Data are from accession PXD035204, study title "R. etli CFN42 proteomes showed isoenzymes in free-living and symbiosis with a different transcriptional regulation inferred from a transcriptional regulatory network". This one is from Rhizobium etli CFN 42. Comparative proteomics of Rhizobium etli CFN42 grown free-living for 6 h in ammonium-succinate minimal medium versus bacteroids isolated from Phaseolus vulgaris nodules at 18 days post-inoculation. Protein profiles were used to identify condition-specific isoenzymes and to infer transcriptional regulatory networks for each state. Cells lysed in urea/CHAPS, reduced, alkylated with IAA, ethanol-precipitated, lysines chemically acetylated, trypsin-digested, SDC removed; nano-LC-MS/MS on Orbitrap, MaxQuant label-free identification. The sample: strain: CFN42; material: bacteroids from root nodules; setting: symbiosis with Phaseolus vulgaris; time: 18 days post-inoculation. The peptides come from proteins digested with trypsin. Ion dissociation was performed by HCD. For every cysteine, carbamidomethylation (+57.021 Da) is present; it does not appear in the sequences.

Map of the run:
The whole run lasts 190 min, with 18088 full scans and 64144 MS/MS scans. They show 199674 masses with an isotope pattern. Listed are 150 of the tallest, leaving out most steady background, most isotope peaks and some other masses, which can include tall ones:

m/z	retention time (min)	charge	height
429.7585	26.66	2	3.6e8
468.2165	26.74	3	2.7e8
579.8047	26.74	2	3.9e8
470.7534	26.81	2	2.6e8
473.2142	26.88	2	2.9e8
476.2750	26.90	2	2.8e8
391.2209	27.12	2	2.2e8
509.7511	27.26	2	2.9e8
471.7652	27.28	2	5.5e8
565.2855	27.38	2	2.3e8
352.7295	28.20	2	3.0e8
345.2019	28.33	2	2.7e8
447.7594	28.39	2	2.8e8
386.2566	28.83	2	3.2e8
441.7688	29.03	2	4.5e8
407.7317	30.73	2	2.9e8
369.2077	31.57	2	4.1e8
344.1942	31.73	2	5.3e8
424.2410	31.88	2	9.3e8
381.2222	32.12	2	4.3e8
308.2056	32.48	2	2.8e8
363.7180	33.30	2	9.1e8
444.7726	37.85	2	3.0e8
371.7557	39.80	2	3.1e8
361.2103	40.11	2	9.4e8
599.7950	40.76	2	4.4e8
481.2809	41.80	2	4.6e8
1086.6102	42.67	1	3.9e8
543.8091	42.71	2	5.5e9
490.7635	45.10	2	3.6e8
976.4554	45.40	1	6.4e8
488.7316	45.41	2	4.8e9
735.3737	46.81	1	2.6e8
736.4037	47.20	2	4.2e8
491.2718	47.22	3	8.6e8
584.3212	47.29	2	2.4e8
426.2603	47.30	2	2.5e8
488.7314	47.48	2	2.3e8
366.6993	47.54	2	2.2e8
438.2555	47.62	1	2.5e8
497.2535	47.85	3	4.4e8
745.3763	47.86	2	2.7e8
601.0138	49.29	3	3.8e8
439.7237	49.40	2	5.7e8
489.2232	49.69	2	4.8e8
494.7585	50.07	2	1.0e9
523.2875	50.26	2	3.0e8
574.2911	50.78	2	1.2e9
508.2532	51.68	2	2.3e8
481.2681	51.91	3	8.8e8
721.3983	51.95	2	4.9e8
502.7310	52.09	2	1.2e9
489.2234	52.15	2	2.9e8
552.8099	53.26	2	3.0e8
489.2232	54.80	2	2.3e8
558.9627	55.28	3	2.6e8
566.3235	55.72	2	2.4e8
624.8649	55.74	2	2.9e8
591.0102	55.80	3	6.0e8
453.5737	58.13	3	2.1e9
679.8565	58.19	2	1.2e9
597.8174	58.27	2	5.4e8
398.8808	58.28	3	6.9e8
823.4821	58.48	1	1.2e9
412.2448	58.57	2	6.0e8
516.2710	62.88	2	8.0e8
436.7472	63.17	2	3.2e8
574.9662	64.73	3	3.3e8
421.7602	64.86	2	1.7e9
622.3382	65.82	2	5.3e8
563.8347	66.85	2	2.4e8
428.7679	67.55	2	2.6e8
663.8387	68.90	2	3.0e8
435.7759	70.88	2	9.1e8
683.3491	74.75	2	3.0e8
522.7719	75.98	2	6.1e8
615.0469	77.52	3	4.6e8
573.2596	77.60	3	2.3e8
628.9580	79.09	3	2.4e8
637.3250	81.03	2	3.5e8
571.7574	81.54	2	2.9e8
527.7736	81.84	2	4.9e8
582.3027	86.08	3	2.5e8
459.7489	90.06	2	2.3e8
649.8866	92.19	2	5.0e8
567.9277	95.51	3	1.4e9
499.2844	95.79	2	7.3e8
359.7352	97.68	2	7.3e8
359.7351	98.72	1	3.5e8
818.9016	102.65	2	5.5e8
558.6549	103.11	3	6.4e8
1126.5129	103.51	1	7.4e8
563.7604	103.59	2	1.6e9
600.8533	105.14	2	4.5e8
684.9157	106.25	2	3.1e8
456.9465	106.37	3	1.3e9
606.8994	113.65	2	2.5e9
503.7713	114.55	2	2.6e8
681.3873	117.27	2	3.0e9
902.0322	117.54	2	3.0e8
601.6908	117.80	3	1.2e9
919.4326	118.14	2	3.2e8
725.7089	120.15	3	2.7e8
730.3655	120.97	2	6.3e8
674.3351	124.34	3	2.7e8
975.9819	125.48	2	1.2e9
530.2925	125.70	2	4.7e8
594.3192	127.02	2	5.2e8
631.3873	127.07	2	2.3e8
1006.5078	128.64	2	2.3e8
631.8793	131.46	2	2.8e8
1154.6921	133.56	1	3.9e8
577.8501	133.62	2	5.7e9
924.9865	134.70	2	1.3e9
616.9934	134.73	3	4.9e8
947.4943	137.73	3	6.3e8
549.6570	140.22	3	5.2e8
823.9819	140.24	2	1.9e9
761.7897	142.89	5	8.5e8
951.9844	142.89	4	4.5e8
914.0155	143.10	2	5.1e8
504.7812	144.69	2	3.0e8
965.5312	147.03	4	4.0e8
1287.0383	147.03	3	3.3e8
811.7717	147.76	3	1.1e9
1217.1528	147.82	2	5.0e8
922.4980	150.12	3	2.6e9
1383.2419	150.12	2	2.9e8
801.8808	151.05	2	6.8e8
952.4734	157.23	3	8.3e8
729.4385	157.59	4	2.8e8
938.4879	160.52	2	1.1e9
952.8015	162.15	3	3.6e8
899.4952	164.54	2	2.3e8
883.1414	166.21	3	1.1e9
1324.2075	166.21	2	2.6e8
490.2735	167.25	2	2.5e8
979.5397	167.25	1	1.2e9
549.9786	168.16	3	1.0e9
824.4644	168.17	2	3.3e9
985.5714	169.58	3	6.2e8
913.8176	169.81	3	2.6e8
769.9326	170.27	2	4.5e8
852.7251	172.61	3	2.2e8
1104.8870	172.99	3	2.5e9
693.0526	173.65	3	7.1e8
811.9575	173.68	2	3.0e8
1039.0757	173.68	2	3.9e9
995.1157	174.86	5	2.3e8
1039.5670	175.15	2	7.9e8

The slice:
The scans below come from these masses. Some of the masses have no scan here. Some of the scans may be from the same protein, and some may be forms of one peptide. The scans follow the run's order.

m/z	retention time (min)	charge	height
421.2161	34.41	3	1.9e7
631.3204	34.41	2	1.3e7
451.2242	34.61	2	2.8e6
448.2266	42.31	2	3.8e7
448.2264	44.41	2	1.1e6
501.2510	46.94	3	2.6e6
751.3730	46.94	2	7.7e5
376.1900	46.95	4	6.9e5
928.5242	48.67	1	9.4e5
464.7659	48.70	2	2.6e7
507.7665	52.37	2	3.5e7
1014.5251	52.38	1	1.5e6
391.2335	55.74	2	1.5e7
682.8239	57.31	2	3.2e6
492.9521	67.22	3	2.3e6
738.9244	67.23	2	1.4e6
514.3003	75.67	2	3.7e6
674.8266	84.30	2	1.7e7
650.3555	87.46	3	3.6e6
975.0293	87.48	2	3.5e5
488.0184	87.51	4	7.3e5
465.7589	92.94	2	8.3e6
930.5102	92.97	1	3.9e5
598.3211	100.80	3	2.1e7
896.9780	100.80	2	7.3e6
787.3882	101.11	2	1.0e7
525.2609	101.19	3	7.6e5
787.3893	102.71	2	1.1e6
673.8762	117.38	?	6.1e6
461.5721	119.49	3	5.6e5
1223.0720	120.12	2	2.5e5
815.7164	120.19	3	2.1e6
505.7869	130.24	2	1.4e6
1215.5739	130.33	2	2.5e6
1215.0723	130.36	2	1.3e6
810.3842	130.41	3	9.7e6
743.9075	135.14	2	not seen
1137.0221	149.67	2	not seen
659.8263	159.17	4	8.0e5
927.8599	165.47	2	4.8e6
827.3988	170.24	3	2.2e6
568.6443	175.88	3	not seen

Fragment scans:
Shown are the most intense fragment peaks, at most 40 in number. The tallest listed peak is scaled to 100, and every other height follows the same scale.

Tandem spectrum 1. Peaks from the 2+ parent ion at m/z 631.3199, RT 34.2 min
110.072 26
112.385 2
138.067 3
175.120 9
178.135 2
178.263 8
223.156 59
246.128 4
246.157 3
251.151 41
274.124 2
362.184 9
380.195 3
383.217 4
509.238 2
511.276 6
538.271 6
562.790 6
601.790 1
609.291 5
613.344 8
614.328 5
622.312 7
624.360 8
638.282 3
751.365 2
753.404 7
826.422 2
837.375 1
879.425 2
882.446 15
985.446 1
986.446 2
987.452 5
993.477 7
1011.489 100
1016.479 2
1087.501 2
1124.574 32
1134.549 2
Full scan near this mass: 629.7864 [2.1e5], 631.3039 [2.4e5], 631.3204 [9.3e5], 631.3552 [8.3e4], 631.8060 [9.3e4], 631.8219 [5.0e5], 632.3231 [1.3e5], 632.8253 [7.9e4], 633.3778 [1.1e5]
First choice: HIEEEIQHAR, probability 0.99
Protein: Polyphosphate kinase (ppk, Q2KA42)
Annotated peaks:
110.072 immonium H
175.120 y1
223.156 a2
246.157 y2
251.151 b2
362.184 b3-H2O
380.195 b3
383.217 y3
509.238 b4
511.276 y4
562.790 y9^2
622.312 prec-H2O^2
624.360 y5
638.282 b5
751.365 b6
753.404 y6
879.425 b7
882.446 y7
993.477 y8-H2O
1011.489 y8
1016.479 b8
1124.574 y9

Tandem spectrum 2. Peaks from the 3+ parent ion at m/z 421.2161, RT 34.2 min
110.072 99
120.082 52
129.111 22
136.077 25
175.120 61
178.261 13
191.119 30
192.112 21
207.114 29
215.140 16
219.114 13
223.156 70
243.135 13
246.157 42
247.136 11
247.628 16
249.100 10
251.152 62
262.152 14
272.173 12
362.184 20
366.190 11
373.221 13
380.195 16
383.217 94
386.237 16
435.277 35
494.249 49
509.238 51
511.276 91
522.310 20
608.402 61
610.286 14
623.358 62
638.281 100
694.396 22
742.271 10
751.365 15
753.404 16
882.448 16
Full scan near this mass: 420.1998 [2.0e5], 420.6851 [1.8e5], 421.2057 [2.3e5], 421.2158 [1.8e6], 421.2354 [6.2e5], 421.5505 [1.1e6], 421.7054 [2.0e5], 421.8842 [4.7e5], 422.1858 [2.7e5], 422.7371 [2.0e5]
Same neutral mass as scan 1, in a different charge state and at about the same time. Shared peaks include scan 1's b5, b6, y1, y2, y3, y4, y6 and y7.
First choice: HIEEEIQHAR, probability 0.99
Protein: Polyphosphate kinase (ppk, Q2KA42)
Annotated peaks:
110.072 immonium H
175.120 y1
192.112 y3^2
215.140 int. IE-CO
223.156 a2
243.135 int. IE
246.157 y2
247.628 y4-NH3^2
251.152 b2
362.184 b3-H2O
366.190 y3-NH3
380.195 b3
383.217 y3
494.249 y4-NH3
509.238 b4
511.276 y4
610.286 a5
638.281 b5
751.365 b6
753.404 y6
882.448 y7

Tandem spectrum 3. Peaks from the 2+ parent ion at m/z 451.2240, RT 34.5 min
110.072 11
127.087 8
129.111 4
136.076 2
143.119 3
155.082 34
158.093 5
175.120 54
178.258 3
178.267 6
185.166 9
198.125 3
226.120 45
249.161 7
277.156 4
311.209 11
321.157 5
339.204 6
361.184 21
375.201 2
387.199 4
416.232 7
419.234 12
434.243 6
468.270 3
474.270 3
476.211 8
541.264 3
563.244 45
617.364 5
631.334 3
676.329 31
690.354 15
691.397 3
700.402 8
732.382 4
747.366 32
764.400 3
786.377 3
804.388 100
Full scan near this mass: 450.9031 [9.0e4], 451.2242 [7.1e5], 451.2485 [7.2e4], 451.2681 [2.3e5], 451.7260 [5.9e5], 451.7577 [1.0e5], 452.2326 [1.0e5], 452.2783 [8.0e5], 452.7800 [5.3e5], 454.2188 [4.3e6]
First choice: PGALSDADR, probability 0.99
Protein: Polyphosphate kinase (ppk, Q2KA42)
Annotated peaks:
127.087 a2
155.082 b2
158.093 y1-NH3
175.120 y1
198.125 a3
226.120 b3
311.209 a4
339.204 b4
361.184 y3
476.211 y4
541.264 b6
563.244 y5
676.329 y6
747.366 y7
786.377 y8-H2O
804.388 y8

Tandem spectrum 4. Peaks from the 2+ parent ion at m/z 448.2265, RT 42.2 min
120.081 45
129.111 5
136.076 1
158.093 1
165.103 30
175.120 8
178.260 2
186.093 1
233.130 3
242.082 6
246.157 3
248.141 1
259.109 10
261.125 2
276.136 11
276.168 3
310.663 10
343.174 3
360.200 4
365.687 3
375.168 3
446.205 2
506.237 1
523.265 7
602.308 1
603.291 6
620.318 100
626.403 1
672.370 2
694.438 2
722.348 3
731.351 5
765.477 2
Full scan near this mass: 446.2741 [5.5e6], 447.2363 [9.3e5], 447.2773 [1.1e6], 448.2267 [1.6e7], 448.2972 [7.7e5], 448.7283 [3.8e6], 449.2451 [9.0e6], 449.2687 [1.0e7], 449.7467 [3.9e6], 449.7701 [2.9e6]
First choice: FQPYNAR, probability 0.99
Protein: Polyphosphate kinase (ppk, Q2KA42)
Annotated peaks:
120.081 immonium F
136.076 immonium Y
158.093 y1-NH3
175.120 y1
233.130 int. PY-CO
246.157 y2
248.141 a2
259.109 b2-NH3
261.125 int. PY
276.136 b2
310.663 y5^2
343.174 y3-NH3
360.200 y3
375.168 int. PYN
446.205 int. PYNA
506.237 y4-NH3
523.265 y4
603.291 y5-NH3
620.318 y5
731.351 y6-NH3

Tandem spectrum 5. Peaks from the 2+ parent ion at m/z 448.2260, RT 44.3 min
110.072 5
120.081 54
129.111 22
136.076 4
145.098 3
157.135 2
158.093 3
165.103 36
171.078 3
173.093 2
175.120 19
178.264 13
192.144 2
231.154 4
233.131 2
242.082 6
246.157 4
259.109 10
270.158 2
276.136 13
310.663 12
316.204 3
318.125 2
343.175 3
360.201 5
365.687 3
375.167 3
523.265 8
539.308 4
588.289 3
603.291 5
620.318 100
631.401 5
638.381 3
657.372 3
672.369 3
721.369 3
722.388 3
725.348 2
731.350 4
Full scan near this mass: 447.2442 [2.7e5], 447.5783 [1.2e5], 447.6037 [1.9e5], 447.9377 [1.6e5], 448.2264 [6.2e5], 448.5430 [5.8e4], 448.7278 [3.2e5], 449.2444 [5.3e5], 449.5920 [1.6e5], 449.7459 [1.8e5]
The same precursor as scan 4, but 2 min later. Recurring here: that scan's b2, y1, y2, y3, y4, y5 and y5^2.
First choice: FQPYNAR, probability 0.98
Protein: Polyphosphate kinase (ppk, Q2KA42)
Annotated peaks:
120.081 immonium F
136.076 immonium Y
158.093 y1-NH3
175.120 y1
246.157 y2
259.109 b2-NH3
276.136 b2
310.663 y5^2
343.175 y3-NH3
360.201 y3
375.167 int. PYN
523.265 y4
603.291 y5-NH3
620.318 y5
731.350 y6-NH3

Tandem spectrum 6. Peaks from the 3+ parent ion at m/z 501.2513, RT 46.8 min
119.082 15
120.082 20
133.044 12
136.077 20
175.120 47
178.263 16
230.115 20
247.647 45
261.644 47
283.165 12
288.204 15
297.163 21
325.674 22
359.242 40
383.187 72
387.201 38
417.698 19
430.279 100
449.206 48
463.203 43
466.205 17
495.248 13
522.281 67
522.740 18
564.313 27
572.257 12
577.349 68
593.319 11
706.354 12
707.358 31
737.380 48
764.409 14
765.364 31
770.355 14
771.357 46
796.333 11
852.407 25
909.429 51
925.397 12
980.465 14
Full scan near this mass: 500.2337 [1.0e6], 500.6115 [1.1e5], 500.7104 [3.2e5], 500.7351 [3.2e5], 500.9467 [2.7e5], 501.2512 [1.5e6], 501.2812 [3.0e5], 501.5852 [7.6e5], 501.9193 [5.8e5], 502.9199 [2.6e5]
First choice: VREHAGDCFAAIR, probability 0.99
Protein: Polyphosphate kinase (ppk, Q2KA42)
Annotated peaks:
120.082 immonium F
133.044 immonium C(cam)
175.120 y1
261.644 b4^2
288.204 y2
297.163 b5^2
325.674 b6^2
359.242 y3
383.187 b7^2
417.698 y7-H2O^2
430.279 y4
463.203 b8^2
495.248 prec-H2O^3
522.281 b4
572.257 b10^2
577.349 y5
593.319 b5
737.380 y6
765.364 b7
852.407 y7
909.429 y8
925.397 b8
980.465 y9

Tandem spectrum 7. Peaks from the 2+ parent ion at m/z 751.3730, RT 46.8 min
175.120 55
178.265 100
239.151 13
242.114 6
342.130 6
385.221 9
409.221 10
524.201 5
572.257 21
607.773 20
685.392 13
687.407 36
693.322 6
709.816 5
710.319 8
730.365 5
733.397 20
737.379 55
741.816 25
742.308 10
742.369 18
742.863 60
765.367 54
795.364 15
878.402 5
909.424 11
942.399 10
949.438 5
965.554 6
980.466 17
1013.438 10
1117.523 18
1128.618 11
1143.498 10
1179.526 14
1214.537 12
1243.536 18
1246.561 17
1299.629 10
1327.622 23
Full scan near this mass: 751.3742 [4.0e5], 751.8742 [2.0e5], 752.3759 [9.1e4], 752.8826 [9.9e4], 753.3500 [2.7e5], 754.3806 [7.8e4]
The same neutral mass as scan 6, at another charge and at about the same time. Recurring here: that scan's b7, b10^2, y1, y6, y8 and y9.
First choice: VREHAGDCFAAIR, probability 0.99
Protein: Polyphosphate kinase (ppk, Q2KA42)
Annotated peaks:
175.120 y1
239.151 b2-NH3
385.221 b3
572.257 b10^2
607.773 b11^2
693.322 y12-NH3^2
737.379 y6
742.369 prec-H2O^2
742.863 prec-NH3^2
765.367 b7
909.424 y8
980.466 y9
1117.523 y10
1143.498 b10
1214.537 b11
1246.561 y11
1299.629 a12
1327.622 b12

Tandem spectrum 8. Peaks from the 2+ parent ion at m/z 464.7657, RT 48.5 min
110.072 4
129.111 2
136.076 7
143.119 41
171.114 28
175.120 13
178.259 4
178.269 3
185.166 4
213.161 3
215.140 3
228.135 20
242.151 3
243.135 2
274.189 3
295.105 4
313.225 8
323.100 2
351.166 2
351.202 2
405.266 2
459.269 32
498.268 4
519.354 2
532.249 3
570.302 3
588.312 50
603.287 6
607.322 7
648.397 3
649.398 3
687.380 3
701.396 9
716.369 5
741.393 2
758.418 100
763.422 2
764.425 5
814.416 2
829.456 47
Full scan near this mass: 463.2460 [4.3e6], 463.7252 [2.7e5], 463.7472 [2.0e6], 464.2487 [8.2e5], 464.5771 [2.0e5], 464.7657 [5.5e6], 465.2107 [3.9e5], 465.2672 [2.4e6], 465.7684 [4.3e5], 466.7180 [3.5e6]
First choice: VAGLEGQVR, probability 0.99
Protein: Polyphosphate kinase (ppk, Q2KA42)
Annotated peaks:
143.119 a2
171.114 b2
175.120 y1
215.140 int. LE-CO
228.135 b3
242.151 int. AGL
243.135 int. LE
274.189 y2
351.202 y6^2
459.269 y4
570.302 y5-H2O
588.312 y5
701.396 y6
741.393 y7-NH3
758.418 y7
829.456 y8

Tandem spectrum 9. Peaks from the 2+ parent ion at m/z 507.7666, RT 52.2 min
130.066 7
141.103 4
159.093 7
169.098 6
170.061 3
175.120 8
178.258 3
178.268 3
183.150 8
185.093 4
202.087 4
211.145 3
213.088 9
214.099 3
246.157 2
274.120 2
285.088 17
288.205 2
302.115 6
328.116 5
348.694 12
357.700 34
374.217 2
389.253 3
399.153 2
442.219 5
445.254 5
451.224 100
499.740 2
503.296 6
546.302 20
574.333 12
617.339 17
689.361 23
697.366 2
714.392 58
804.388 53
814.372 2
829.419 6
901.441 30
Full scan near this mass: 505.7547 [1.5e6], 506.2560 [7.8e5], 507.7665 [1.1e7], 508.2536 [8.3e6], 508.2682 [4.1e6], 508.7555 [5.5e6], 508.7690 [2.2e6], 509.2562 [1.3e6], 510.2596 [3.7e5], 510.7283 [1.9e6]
First choice: LPDDANTIR, probability 0.99
Protein: Polyphosphate kinase (ppk, Q2KA42)
Annotated peaks:
175.120 y1
183.150 a2
185.093 int. PD-CO
211.145 b2
213.088 int. PD
288.205 y2
328.116 int. PDD
389.253 y3
399.153 int. PDDA
442.219 y8-H2O^2
451.224 y8^2
503.296 y4
574.333 y5
689.361 y6
804.388 y7
901.441 y8

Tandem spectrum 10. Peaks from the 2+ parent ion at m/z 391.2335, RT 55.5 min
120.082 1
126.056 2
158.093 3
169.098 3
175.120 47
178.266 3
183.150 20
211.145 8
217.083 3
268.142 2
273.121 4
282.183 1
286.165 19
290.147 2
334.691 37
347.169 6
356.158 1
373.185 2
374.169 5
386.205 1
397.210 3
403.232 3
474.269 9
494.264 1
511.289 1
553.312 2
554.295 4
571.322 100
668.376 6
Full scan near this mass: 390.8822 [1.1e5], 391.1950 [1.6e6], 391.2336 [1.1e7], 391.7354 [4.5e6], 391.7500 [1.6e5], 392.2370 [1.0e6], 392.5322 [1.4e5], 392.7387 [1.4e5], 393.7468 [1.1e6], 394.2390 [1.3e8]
First choice: LPPALDR, probability 0.95
Protein: Polyphosphate kinase (ppk, Q2KA42)
Annotated peaks:
158.093 y1-NH3
169.098 int. PA
175.120 y1
183.150 a2
211.145 b2
273.121 y2-NH3
282.183 int. PAL
286.165 y5^2
290.147 y2
334.691 y6^2
386.205 y3-NH3
397.210 int. PALD
403.232 y3
474.269 y4
494.264 int. PPALD
553.312 y5-H2O
554.295 y5-NH3
571.322 y5
668.376 y6

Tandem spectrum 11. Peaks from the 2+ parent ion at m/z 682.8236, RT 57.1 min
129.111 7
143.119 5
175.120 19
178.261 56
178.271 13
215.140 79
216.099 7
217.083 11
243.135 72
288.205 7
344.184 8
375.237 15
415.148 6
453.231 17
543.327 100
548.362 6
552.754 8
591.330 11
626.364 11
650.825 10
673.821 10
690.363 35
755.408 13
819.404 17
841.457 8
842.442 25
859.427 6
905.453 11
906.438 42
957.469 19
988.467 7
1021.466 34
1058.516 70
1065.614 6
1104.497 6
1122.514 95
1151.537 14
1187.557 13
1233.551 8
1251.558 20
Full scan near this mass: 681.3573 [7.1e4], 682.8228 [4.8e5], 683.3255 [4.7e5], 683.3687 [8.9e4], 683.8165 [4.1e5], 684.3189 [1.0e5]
First choice: IETDSEM(+15.99)PASLR, probability 0.99
Protein: Polyphosphate kinase (ppk, Q2KA42)
Annotated peaks:
175.120 y1
215.140 a2
217.083 int. TD
243.135 b2
288.205 y2
344.184 b3
375.237 y3
543.327 y5
552.754 y10-H2O^2
626.364 y6-CH4SO
650.825 prec-CH4SO^2
673.821 prec-H2O^2
690.363 y6
755.408 y7-CH4SO
819.404 y7
842.442 y8-CH4SO
906.438 y8
957.469 y9-CH4SO
1021.466 y9
1058.516 y10-CH4SO
1104.497 y10-H2O
1122.514 y10
1187.557 y11-CH4SO
1233.551 y11-H2O
1251.558 y11

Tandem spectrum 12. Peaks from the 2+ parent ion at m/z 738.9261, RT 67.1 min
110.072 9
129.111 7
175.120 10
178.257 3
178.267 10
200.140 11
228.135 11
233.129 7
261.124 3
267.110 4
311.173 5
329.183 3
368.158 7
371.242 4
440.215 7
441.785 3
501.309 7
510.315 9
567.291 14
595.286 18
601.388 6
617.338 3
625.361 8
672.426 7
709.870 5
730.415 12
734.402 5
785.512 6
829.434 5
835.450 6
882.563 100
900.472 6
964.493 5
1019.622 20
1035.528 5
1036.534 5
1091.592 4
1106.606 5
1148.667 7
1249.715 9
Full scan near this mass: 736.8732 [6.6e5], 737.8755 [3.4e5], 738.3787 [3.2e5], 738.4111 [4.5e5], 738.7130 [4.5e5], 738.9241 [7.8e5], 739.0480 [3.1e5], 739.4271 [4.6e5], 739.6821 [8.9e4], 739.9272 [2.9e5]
First choice: LNTEHPLLERVR, probability 0.90
Protein: Polyphosphate kinase (ppk, Q2KA42)
Annotated peaks:
110.072 immonium H
175.120 y1
200.140 a2
228.135 b2
267.110 int. EH
311.173 b3-H2O
329.183 b3
368.158 int. TEH
440.215 b4-H2O
441.785 y7^2
501.309 y8-H2O^2
510.315 y8^2
567.291 a5
595.286 b5
625.361 y10^2
672.426 y5
730.415 prec-NH3^2
785.512 y6
882.563 y7
1019.622 y8
1148.667 y9
1249.715 y10

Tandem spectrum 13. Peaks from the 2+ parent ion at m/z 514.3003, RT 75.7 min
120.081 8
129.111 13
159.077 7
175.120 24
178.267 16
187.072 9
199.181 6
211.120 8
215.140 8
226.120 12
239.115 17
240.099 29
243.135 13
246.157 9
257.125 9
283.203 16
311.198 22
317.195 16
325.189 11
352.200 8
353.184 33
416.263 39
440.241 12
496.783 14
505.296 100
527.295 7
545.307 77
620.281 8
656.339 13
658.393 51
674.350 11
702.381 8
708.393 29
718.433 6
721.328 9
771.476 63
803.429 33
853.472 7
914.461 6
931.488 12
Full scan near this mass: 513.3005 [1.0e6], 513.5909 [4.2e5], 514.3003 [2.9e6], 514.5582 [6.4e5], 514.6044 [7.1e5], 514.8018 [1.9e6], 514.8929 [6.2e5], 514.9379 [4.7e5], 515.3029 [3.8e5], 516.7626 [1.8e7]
First choice: QQLLEVAAR, probability 0.99
Protein: Probable transcriptional regulator protein, TetR family (RHE_CH03258, Q2K564)
Annotated peaks:
175.120 y1
215.140 int. LE-CO
239.115 b2-H2O
240.099 b2-NH3
243.135 int. LE
246.157 y2
257.125 b2
317.195 y3
352.200 b3-H2O
353.184 b3-NH3
416.263 y4
505.296 prec-H2O^2
527.295 y5-H2O
545.307 y5
658.393 y6
771.476 y7

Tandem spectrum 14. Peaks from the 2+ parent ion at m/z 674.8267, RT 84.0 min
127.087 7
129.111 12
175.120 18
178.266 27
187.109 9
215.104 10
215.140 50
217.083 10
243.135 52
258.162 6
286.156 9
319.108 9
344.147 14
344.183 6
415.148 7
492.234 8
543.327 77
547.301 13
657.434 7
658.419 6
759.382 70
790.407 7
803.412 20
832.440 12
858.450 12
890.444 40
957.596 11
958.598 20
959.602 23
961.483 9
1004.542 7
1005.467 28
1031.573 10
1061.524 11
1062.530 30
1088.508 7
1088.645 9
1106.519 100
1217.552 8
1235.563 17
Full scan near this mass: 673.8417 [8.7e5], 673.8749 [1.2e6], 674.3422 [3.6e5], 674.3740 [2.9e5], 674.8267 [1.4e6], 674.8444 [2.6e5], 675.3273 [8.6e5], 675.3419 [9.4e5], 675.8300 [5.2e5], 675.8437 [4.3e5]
Compared with scan 11, this peptide measures about 15.99 Da lighter. Recurring here: that scan's b2, b3, y1 and y5. Moved by the same mass: that scan's y7 to 803.412, y8 to 890.444, y9 to 1005.467, y10 to 1106.519, y11 to 1235.563.
First choice: IETDSEMPASLR, probability 0.99
Protein: Polyphosphate kinase (ppk, Q2KA42)
Annotated peaks:
175.120 y1
215.140 a2
217.083 int. TD
243.135 b2
344.183 b3
543.327 y5
803.412 y7
890.444 y8
1005.467 y9
1088.508 y10-H2O
1106.519 y10
1217.552 y11-H2O
1235.563 y11

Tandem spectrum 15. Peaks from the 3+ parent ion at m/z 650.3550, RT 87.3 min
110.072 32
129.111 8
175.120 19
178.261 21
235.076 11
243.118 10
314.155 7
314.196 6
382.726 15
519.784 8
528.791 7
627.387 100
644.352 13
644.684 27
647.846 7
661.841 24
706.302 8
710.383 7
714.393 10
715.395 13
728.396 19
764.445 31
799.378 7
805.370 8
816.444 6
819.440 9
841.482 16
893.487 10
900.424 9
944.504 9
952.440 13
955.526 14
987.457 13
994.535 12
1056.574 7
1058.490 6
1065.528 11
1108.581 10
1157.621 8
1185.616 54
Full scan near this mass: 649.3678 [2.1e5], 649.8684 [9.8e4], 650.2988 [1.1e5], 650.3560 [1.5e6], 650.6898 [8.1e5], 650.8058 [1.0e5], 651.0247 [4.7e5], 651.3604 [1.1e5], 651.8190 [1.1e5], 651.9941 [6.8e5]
First choice: RVLEETLNTEHPLLER, probability 0.90
Protein: Polyphosphate kinase (ppk, Q2KA42)
Annotated peaks:
110.072 immonium H
175.120 y1
314.196 y5^2
382.726 y6^2
519.784 b9-H2O^2
528.791 b9^2
627.387 y5
644.352 prec-H2O^3
644.684 prec-NH3^3
661.841 b11^2
710.383 b6-H2O
728.396 b6
764.445 y6
841.482 b7
893.487 y7
955.526 b8
994.535 y8
1056.574 b9
1108.581 y9
1157.621 a10
1185.616 b10

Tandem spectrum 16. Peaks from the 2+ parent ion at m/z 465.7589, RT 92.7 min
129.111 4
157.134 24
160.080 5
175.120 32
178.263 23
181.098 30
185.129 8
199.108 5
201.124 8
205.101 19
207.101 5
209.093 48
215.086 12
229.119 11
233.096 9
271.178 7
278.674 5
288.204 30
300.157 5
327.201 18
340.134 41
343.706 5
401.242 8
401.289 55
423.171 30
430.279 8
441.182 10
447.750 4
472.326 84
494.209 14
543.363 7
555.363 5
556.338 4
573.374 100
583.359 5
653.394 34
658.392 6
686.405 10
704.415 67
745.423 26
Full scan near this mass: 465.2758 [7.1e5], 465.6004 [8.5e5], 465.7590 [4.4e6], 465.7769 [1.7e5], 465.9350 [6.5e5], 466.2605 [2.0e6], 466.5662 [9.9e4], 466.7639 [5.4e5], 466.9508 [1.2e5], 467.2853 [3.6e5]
First choice: EPMTALLR, probability 0.99
Protein: Polyphosphate kinase (ppk, Q2KA42)
Annotated peaks:
157.134 int. AL-CO
175.120 y1
185.129 int. AL
199.108 a2
205.101 int. MT-CO
209.093 b2-H2O
215.086 int. MT-H2O
233.096 int. MT
271.178 y2-NH3
278.674 y5-NH3^2
288.204 y2
340.134 b3-H2O
343.706 y6-H2O^2
401.242 y7^2
401.289 y3
441.182 b4-H2O
472.326 y4
555.363 y5-H2O
573.374 y5
686.405 y6-H2O
704.415 y6

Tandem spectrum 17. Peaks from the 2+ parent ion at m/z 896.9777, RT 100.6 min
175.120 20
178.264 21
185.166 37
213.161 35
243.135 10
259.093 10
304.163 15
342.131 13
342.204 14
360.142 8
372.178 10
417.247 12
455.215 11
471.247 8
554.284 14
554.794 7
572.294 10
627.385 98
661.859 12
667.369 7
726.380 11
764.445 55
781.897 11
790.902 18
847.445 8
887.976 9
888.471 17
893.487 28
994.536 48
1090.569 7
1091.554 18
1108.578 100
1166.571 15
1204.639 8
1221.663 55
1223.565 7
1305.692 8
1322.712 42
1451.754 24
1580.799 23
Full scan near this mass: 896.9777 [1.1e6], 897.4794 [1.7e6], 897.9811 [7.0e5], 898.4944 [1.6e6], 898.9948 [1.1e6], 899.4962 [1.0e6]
Relative to scan 15, the neutral mass is about 156.10 Da lighter. Shared peaks include that scan's y1, y5, y6, y7, y8 and y9. Moved by the same mass: scan 15's b6 to 572.294 (b5 here).
First choice: VLEETLNTEHPLLER, probability 0.99
Protein: Polyphosphate kinase (ppk, Q2KA42)
Annotated peaks:
175.120 y1
185.166 a2
213.161 b2
243.135 int. LE
259.093 int. EE
304.163 y2
342.131 int. EET-H2O
342.204 b3
360.142 int. EET
372.178 int. LEE
417.247 y3
471.247 b4
554.284 b5-H2O
554.794 y9^2
572.294 b5
627.385 y5
661.859 y11^2
667.369 b6-H2O
726.380 y12^2
764.445 y6
781.897 y13-H2O^2
790.902 y13^2
847.445 y14^2
887.976 prec-H2O^2
888.471 prec-NH3^2
893.487 y7
994.536 y8
1090.569 y9-H2O
1091.554 y9-NH3
1108.578 y9
1166.571 b10
1204.639 y10-NH3
1221.663 y10
1305.692 y11-NH3
1322.712 y11
1451.754 y12
1580.799 y13

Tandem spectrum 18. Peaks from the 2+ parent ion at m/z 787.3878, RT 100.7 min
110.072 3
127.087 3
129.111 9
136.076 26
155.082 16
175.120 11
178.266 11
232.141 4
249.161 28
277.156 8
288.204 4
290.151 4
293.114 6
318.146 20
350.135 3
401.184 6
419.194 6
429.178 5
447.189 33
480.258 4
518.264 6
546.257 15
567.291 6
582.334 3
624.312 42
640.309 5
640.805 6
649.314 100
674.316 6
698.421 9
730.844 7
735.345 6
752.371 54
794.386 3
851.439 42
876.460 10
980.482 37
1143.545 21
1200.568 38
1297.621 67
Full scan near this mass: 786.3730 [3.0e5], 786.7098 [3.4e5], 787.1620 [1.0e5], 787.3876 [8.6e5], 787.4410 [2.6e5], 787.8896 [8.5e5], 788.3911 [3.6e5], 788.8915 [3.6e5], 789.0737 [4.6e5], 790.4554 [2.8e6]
First choice: LYPGYEVQGSGTFR, probability 0.99
Protein: Polyphosphate kinase (ppk, Q2KA42)
Annotated peaks:
127.087 int. PG-CO
136.076 immonium Y
155.082 int. PG
175.120 y1
249.161 a2
277.156 b2
293.114 int. YE
318.146 int. YPG
350.135 int. GYE
447.189 int. PGYE
480.258 y4
546.257 int. PGYEV
567.291 y5
624.312 y6
640.309 y12-H2O^2
640.805 y12-NH3^2
649.314 y12^2
674.316 int. PGYEVQ
730.844 y13^2
735.345 y7-NH3
752.371 y7
851.439 y8
980.482 y9
1143.545 y10
1200.568 y11
1297.621 y12

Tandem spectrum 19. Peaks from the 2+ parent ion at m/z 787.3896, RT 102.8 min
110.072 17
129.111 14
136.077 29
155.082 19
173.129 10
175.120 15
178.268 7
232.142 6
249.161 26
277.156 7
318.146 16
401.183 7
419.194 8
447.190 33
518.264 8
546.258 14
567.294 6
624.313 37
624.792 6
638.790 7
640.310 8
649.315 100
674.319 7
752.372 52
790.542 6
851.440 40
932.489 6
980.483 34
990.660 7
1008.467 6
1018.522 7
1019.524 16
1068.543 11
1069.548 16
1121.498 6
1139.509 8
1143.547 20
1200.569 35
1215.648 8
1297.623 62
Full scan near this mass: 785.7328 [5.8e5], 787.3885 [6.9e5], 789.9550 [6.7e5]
Same precursor as scan 18, but 2 min later. Recurring here: scan 18's y6, y7, y8, y9, y10, y11, y12 and y12^2.
First choice: LYPGYEVQGSGTFR, probability 0.99
Protein: Polyphosphate kinase (ppk, Q2KA42)
Annotated peaks:
136.077 immonium Y
155.082 int. PG
175.120 y1
249.161 a2
277.156 b2
318.146 int. YPG
447.190 int. PGYE
546.258 int. PGYEV
567.294 y5
624.313 y6
640.310 y12-H2O^2
649.315 y12^2
674.319 int. PGYEVQ
752.372 y7
851.440 y8
980.483 y9
1143.547 y10
1200.569 y11
1297.623 y12

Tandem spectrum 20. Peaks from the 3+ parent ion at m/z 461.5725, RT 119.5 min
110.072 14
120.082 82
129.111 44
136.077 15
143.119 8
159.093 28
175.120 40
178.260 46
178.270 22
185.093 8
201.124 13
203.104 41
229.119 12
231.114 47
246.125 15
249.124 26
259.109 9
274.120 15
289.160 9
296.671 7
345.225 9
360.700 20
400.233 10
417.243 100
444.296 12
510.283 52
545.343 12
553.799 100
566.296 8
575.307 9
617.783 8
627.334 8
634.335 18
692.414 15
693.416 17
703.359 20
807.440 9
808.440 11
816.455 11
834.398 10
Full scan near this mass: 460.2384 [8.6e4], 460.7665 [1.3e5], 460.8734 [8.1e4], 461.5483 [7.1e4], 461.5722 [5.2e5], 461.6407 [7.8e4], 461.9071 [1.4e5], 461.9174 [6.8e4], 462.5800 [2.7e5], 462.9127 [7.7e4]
First choice: EFSWLQFNRR, probability 0.99
Protein: Polyphosphate kinase (ppk, Q2KA42)
Annotated peaks:
120.082 immonium F
159.093 immonium W
175.120 y1
246.125 int. SW-CO
249.124 a2
259.109 b2-H2O
274.120 int. SW
296.671 y4^2
360.700 y5^2
417.243 y6^2
510.283 y7^2
553.799 y8^2
575.307 y4-NH3
627.334 y9^2
816.455 y6-NH3

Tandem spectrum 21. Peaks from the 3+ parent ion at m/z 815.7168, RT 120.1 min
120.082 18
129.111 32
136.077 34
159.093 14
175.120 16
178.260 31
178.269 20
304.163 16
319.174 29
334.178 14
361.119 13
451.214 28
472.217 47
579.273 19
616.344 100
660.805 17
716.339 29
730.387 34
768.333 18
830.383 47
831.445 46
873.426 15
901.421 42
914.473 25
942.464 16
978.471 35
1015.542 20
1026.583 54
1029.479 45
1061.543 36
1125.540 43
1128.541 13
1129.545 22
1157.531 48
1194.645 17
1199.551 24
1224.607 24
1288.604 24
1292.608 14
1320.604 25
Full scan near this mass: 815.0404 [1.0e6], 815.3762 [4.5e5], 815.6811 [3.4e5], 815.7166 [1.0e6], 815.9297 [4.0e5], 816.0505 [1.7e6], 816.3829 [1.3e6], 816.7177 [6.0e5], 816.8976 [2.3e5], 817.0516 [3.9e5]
First choice: RGEEPFNAQQYFM(+15.99)TNPSLSGR, probability 0.99
Protein: Polyphosphate kinase (ppk, Q2KA42)
Annotated peaks:
120.082 immonium F
136.077 immonium Y
175.120 y1
319.174 y3
451.214 b8^2
472.217 b4
579.273 b10^2
616.344 y6
660.805 b11^2
716.339 b6
730.387 y7
830.383 b7
873.426 a8
901.421 b8
914.473 y9-CH4SO
978.471 y9
1029.479 b9
1061.543 y10-CH4SO
1125.540 y10
1129.545 a10
1157.531 b10
1224.607 y11-CH4SO
1288.604 y11
1292.608 a11
1320.604 b11

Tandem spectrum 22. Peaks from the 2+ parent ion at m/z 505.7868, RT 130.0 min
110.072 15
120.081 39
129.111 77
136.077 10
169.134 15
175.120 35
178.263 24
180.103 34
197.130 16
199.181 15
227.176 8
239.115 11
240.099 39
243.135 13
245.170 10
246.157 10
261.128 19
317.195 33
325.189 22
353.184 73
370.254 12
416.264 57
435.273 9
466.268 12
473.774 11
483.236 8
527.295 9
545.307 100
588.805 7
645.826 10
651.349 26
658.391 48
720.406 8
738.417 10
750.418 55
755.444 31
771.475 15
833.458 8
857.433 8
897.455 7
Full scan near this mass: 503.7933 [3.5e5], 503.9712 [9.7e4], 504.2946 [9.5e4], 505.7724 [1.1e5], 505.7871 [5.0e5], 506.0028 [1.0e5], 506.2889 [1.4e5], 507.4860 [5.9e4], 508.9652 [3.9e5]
Relative to scan 13, this peptide measures about 17.03 Da lighter. Shared peaks include that scan's y1, y2, y3, y4, y5, y6 and y7. Shifted by that mass: that scan's b2 to 240.099.
First choice: (-17.03)-QQLLEVAAR, probability 0.99
Protein: Probable transcriptional regulator protein, TetR family (RHE_CH03258, Q2K564)
Annotated peaks:
175.120 y1
199.181 int. LL-CO
227.176 int. LL
240.099 b2
243.135 int. LE
246.157 y2
317.195 y3
325.189 a3
353.184 b3
416.264 y4
466.268 b4
527.295 y5-H2O
545.307 y5
658.391 y6
771.475 y7
Likely interfering peptide: LM(+15.99)VTDFIR [z=2] - b2 261.128, y3 435.273, y5 651.349, y6 750.418, y7 897.455

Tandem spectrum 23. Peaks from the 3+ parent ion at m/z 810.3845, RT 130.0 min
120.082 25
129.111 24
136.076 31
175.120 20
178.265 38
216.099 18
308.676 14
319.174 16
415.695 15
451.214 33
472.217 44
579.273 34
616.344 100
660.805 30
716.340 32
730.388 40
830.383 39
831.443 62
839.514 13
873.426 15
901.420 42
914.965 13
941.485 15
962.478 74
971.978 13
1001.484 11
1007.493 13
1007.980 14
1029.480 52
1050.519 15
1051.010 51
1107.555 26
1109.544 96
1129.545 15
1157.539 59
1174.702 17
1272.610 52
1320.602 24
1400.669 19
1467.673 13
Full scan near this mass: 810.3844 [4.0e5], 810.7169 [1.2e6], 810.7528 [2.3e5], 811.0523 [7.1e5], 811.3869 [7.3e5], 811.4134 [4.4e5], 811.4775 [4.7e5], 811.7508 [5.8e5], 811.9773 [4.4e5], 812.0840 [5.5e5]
Against scan 21, the neutral mass is about 16.00 Da lighter. Shared peaks include that scan's b10, b10^2, b11, b11^2, y1, y3, y6 and y7. Shifted by that mass: that scan's y9 to 962.478, y10 to 1109.544, y11 to 1272.610.
First choice: RGEEPFNAQQYFMTNPSLSGR, probability 0.99
Protein: Polyphosphate kinase (ppk, Q2KA42)
Annotated peaks:
120.082 immonium F
136.076 immonium Y
175.120 y1
216.099 int. TN
308.676 y6^2
319.174 y3
415.695 b7^2
451.214 b8^2
472.217 b4
579.273 b10^2
616.344 y6
660.805 b11^2
716.340 b6
730.388 y7
830.383 b7
831.443 y8
873.426 a8
901.420 b8
962.478 y9
1001.484 a9
1029.480 b9
1109.544 y10
1129.545 a10
1157.539 b10
1272.610 y11
1320.602 b11
1400.669 y12
1467.673 b12

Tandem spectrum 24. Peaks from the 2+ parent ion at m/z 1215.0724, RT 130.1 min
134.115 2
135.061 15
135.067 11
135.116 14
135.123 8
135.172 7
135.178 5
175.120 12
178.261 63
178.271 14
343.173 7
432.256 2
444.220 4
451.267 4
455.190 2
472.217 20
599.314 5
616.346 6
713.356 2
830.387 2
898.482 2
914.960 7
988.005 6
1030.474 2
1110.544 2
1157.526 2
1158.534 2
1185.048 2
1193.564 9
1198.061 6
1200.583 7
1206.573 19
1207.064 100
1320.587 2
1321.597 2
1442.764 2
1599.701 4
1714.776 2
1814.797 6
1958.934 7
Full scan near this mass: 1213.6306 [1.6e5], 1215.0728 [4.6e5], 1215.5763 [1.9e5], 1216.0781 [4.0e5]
Same neutral mass as scan 23, in a different charge state and at about the same time. The peaks in common include scan 23's b4, b7, b10, b11, y1 and y6.
First choice: RGEEPFNAQQYFMTNPSLSGR, probability 0.90
Protein: Polyphosphate kinase (ppk, Q2KA42)
Annotated peaks:
175.120 y1
343.173 b3
432.256 y4
444.220 a4
455.190 b4-NH3
472.217 b4
599.314 y6-NH3
616.346 y6
713.356 y7-NH3
830.387 b7
1157.526 b10
1158.534 b10+i
1206.573 prec-NH3^2
1320.587 b11
1321.597 b11+i

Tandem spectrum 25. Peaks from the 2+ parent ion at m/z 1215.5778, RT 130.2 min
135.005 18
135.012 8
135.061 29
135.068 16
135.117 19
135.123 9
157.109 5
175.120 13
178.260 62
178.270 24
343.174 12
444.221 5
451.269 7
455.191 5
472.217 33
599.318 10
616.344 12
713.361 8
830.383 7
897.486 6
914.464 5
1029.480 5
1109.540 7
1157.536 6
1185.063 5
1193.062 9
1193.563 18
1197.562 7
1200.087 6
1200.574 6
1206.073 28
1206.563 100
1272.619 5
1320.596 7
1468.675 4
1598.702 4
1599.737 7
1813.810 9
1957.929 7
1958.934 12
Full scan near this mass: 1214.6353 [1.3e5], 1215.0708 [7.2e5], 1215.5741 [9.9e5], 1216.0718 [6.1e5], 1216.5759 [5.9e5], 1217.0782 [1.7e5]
First choice: RGEEPFNAQQYFMTNPSLSGR with an M+1 precursor, probability 0.90
Protein: Polyphosphate kinase (ppk, Q2KA42)
Annotated peaks:
157.109 y1-H2O
175.120 y1
343.174 b3
444.221 a4
455.191 b4-NH3
472.217 b4
599.318 y6-NH3
616.344 y6
713.361 y7-NH3
830.383 b7
1029.480 b9
1109.540 y10
1157.536 b10
1206.073 prec-H2O^2
1206.563 prec-NH3^2
1272.619 y11
1320.596 b11
1598.702 b13
1813.810 b15
1957.929 y17
1958.934 y17+i

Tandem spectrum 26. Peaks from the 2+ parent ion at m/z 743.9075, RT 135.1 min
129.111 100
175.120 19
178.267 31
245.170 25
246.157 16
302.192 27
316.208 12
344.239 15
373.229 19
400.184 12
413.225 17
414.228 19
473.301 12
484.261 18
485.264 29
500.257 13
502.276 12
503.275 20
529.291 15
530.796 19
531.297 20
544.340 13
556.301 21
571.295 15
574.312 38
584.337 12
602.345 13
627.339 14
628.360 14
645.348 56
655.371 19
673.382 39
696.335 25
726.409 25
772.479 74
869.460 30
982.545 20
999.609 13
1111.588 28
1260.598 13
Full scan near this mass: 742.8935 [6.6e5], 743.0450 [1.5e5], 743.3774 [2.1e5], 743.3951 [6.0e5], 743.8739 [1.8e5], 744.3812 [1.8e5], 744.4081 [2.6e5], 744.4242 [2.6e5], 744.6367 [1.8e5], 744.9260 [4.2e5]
First choice: QFVVQALSIPDNR, probability 0.55 or EKGVVSLNEAERR, probability 0.05 or anything else, probability 0.40
Protein: Polyphosphate kinase (ppk, Q2KA42), if the peptide is right
Annotated peaks (top candidate):
175.120 y1

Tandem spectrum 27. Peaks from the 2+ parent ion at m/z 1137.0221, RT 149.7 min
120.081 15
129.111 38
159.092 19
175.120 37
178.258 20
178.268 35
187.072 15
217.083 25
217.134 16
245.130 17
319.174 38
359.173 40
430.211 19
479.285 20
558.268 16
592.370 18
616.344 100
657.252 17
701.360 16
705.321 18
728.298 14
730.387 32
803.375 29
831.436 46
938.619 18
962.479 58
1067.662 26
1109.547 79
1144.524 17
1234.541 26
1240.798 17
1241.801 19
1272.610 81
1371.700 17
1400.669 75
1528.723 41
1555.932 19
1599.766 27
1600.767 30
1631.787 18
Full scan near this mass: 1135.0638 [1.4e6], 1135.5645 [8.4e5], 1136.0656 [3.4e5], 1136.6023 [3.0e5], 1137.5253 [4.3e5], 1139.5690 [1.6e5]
Against scan 24, this peptide measures about 156.10 Da lighter. The peaks in common include scan 24's y1 and y6. Shifted by that mass: that scan's b3 to 187.072 (b2 here).
First choice: GEEPFNAQQYFMTNPSLSGR, probability 0.99
Protein: Polyphosphate kinase (ppk, Q2KA42)
Annotated peaks:
120.081 immonium F
175.120 y1
187.072 b2
217.134 int. PF-CO
245.130 int. PF
319.174 y3
359.173 int. PFN
430.211 int. PFNA
558.268 int. PFNAQ
616.344 y6
657.252 b6-NH3
728.298 b7-NH3
730.387 y7
831.436 y8
962.479 y9
1109.547 y10
1272.610 y11
1400.669 y12
1528.723 y13
1599.766 y14
1600.767 y14+i

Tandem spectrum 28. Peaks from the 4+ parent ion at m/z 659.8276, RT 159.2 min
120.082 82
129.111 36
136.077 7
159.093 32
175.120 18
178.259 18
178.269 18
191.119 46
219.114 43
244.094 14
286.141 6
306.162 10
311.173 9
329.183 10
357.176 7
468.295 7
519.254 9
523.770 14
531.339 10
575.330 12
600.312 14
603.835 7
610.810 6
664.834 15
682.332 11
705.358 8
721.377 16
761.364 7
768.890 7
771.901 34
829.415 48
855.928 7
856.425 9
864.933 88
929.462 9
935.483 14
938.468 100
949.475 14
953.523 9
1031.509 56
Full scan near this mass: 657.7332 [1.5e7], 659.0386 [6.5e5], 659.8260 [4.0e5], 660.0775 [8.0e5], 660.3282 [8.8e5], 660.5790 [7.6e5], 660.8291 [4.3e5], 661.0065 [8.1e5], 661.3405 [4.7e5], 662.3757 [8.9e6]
First choice: FAADGLWFADTLESHEISDSLRR, probability 0.99
Protein: Probable transcriptional regulator protein, TetR family (RHE_CH03258, Q2K564)
Annotated peaks:
120.082 immonium F
159.093 immonium W
175.120 y1
191.119 a2
219.114 b2
244.094 int. ADG
286.141 int. DGL
531.339 y4
600.312 y10^2
664.834 y11^2
721.377 y12^2
761.364 b7
771.901 y13^2
829.415 y14^2
855.928 y15-H2O^2
856.425 y15-NH3^2
864.933 y15^2
929.462 y16-H2O^2
938.468 y16^2
1031.509 y17^2

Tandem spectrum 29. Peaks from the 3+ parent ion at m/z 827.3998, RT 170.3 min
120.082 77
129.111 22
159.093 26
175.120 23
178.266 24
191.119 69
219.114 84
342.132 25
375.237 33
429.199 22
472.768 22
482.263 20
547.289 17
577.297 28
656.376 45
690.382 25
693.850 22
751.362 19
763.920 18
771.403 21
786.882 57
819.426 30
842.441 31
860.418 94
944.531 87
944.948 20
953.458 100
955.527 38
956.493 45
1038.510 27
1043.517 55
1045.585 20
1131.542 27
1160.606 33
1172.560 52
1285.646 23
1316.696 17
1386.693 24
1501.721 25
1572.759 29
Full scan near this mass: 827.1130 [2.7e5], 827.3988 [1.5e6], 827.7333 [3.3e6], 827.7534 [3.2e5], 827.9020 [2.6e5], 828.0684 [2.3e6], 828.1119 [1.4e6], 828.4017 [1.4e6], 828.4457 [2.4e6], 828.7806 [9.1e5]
Against scan 28, the neutral mass is about 156.10 Da lighter. The peaks in common include that scan's b2 and y1. Moved by the same mass, divided by the ion's charge: scan 28's y4 to 375.237 (y3 here), y13^2 to 693.850 (y12^2 here), y14^2 to 751.362 (y13^2 here), y15^2 to 786.882 (y14^2 here), y16^2 to 860.418 (y15^2 here).
First choice: FAADGLWFADTLESHEISDSLR, probability 0.99
Protein: Probable transcriptional regulator protein, TetR family (RHE_CH03258, Q2K564)
Annotated peaks:
120.082 immonium F
159.093 immonium W
175.120 y1
191.119 a2
219.114 b2
375.237 y3
577.297 y5
690.382 y6
693.850 y12^2
751.362 y13^2
786.882 y14^2
819.426 y7
860.418 y15^2
944.948 y16-NH3^2
953.458 y16^2
956.493 y8
1038.510 y18^2
1043.517 y9
1131.542 y20^2
1172.560 y10
1285.646 y11
1386.693 y12
1501.721 y13
1572.759 y14

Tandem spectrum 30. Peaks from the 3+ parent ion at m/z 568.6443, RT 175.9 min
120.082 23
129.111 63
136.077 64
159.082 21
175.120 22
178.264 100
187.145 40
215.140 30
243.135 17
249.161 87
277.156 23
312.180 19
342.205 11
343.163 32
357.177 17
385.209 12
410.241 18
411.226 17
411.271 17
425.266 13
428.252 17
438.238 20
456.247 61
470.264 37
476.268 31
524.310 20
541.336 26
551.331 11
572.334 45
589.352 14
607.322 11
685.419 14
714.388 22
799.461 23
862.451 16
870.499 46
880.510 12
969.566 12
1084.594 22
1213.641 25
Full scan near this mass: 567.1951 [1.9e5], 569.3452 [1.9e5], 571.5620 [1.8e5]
First choice: YITLEDVANIFIHR, probability 0.99
Protein: Polyphosphate kinase (ppk, Q2KA42)
Annotated peaks:
120.082 immonium F
136.077 immonium Y
175.120 y1
187.145 int. IT-CO
215.140 int. IT
243.135 int. LE
249.161 a2
277.156 b2
312.180 y2
425.266 y3
572.334 y4
607.322 y10^2
685.419 y5
714.388 y12^2
799.461 y6
870.499 y7
969.566 y8
1084.594 y9
1213.641 y10

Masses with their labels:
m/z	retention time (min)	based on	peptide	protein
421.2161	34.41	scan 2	HIEEEIQHAR	ppk
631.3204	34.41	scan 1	HIEEEIQHAR	ppk
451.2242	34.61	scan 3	PGALSDADR	ppk
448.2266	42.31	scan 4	FQPYNAR	ppk
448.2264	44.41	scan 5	FQPYNAR	ppk
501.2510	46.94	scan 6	VREHAGDCFAAIR	ppk
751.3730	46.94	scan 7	VREHAGDCFAAIR	ppk
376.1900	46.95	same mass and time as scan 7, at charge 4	VREHAGDCFAAIR	ppk
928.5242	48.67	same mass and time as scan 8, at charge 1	VAGLEGQVR	ppk
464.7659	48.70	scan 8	VAGLEGQVR	ppk
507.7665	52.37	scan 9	LPDDANTIR	ppk
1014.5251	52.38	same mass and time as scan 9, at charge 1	LPDDANTIR	ppk
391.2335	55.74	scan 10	LPPALDR	ppk
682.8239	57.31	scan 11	IETDSEM(+15.99)PASLR	ppk
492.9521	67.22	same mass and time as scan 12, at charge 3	LNTEHPLLERVR	ppk
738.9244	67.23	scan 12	LNTEHPLLERVR	ppk
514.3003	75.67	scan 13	QQLLEVAAR	Probable transcriptional regulator protein, TetR family (Q2K564)
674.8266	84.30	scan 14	IETDSEMPASLR	ppk
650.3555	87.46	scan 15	RVLEETLNTEHPLLER	ppk
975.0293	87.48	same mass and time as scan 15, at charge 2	RVLEETLNTEHPLLER	ppk
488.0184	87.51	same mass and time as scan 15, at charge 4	RVLEETLNTEHPLLER	ppk
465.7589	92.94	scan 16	EPMTALLR	ppk
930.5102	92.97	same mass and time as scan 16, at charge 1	EPMTALLR	ppk
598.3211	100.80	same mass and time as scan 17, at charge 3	VLEETLNTEHPLLER	ppk
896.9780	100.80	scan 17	VLEETLNTEHPLLER	ppk
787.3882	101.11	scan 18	LYPGYEVQGSGTFR	ppk
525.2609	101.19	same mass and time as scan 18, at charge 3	LYPGYEVQGSGTFR	ppk
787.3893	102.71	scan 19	LYPGYEVQGSGTFR	ppk
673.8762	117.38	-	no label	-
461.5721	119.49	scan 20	EFSWLQFNRR	ppk
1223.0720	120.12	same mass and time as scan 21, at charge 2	RGEEPFNAQQYFM(+15.99)TNPSLSGR	ppk
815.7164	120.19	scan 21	RGEEPFNAQQYFM(+15.99)TNPSLSGR	ppk
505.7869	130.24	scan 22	(-17.03)-QQLLEVAAR	Probable transcriptional regulator protein, TetR family (Q2K564)
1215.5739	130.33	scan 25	RGEEPFNAQQYFMTNPSLSGR with an M+1 precursor	ppk
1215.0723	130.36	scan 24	RGEEPFNAQQYFMTNPSLSGR	ppk
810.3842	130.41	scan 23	RGEEPFNAQQYFMTNPSLSGR	ppk
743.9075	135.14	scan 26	QFVVQALSIPDNR (uncertain)	ppk, if the peptide is right
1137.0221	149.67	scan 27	GEEPFNAQQYFMTNPSLSGR	ppk
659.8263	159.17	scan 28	FAADGLWFADTLESHEISDSLRR	Probable transcriptional regulator protein, TetR family (Q2K564)
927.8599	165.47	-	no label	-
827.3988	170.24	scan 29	FAADGLWFADTLESHEISDSLR	Probable transcriptional regulator protein, TetR family (Q2K564)
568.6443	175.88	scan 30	YITLEDVANIFIHR	ppk

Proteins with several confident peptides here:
- Scans 1, 2, 3, 4, 5, 6, 7, 8, 9, 10, 11, 12, 14, 15, 16, 17, 18, 19, 20, 21, 23, 24, 25, 27 and 30: 17 peptides of Polyphosphate kinase (ppk, Q2KA42). These scans cover residues 36-62, 79-87, 139-147, 194-208, 212-248, 283-294, 333-339, 344-356, 536-545 and 692-712 of its 734 residues. Scan 26 may belong here too.
- Scans 13, 22, 28 and 29: 3 peptides of Probable transcriptional regulator protein, TetR family (RHE_CH03258, Q2K564). These scans cover residues 38-46 and 175-197 of its 209 residues.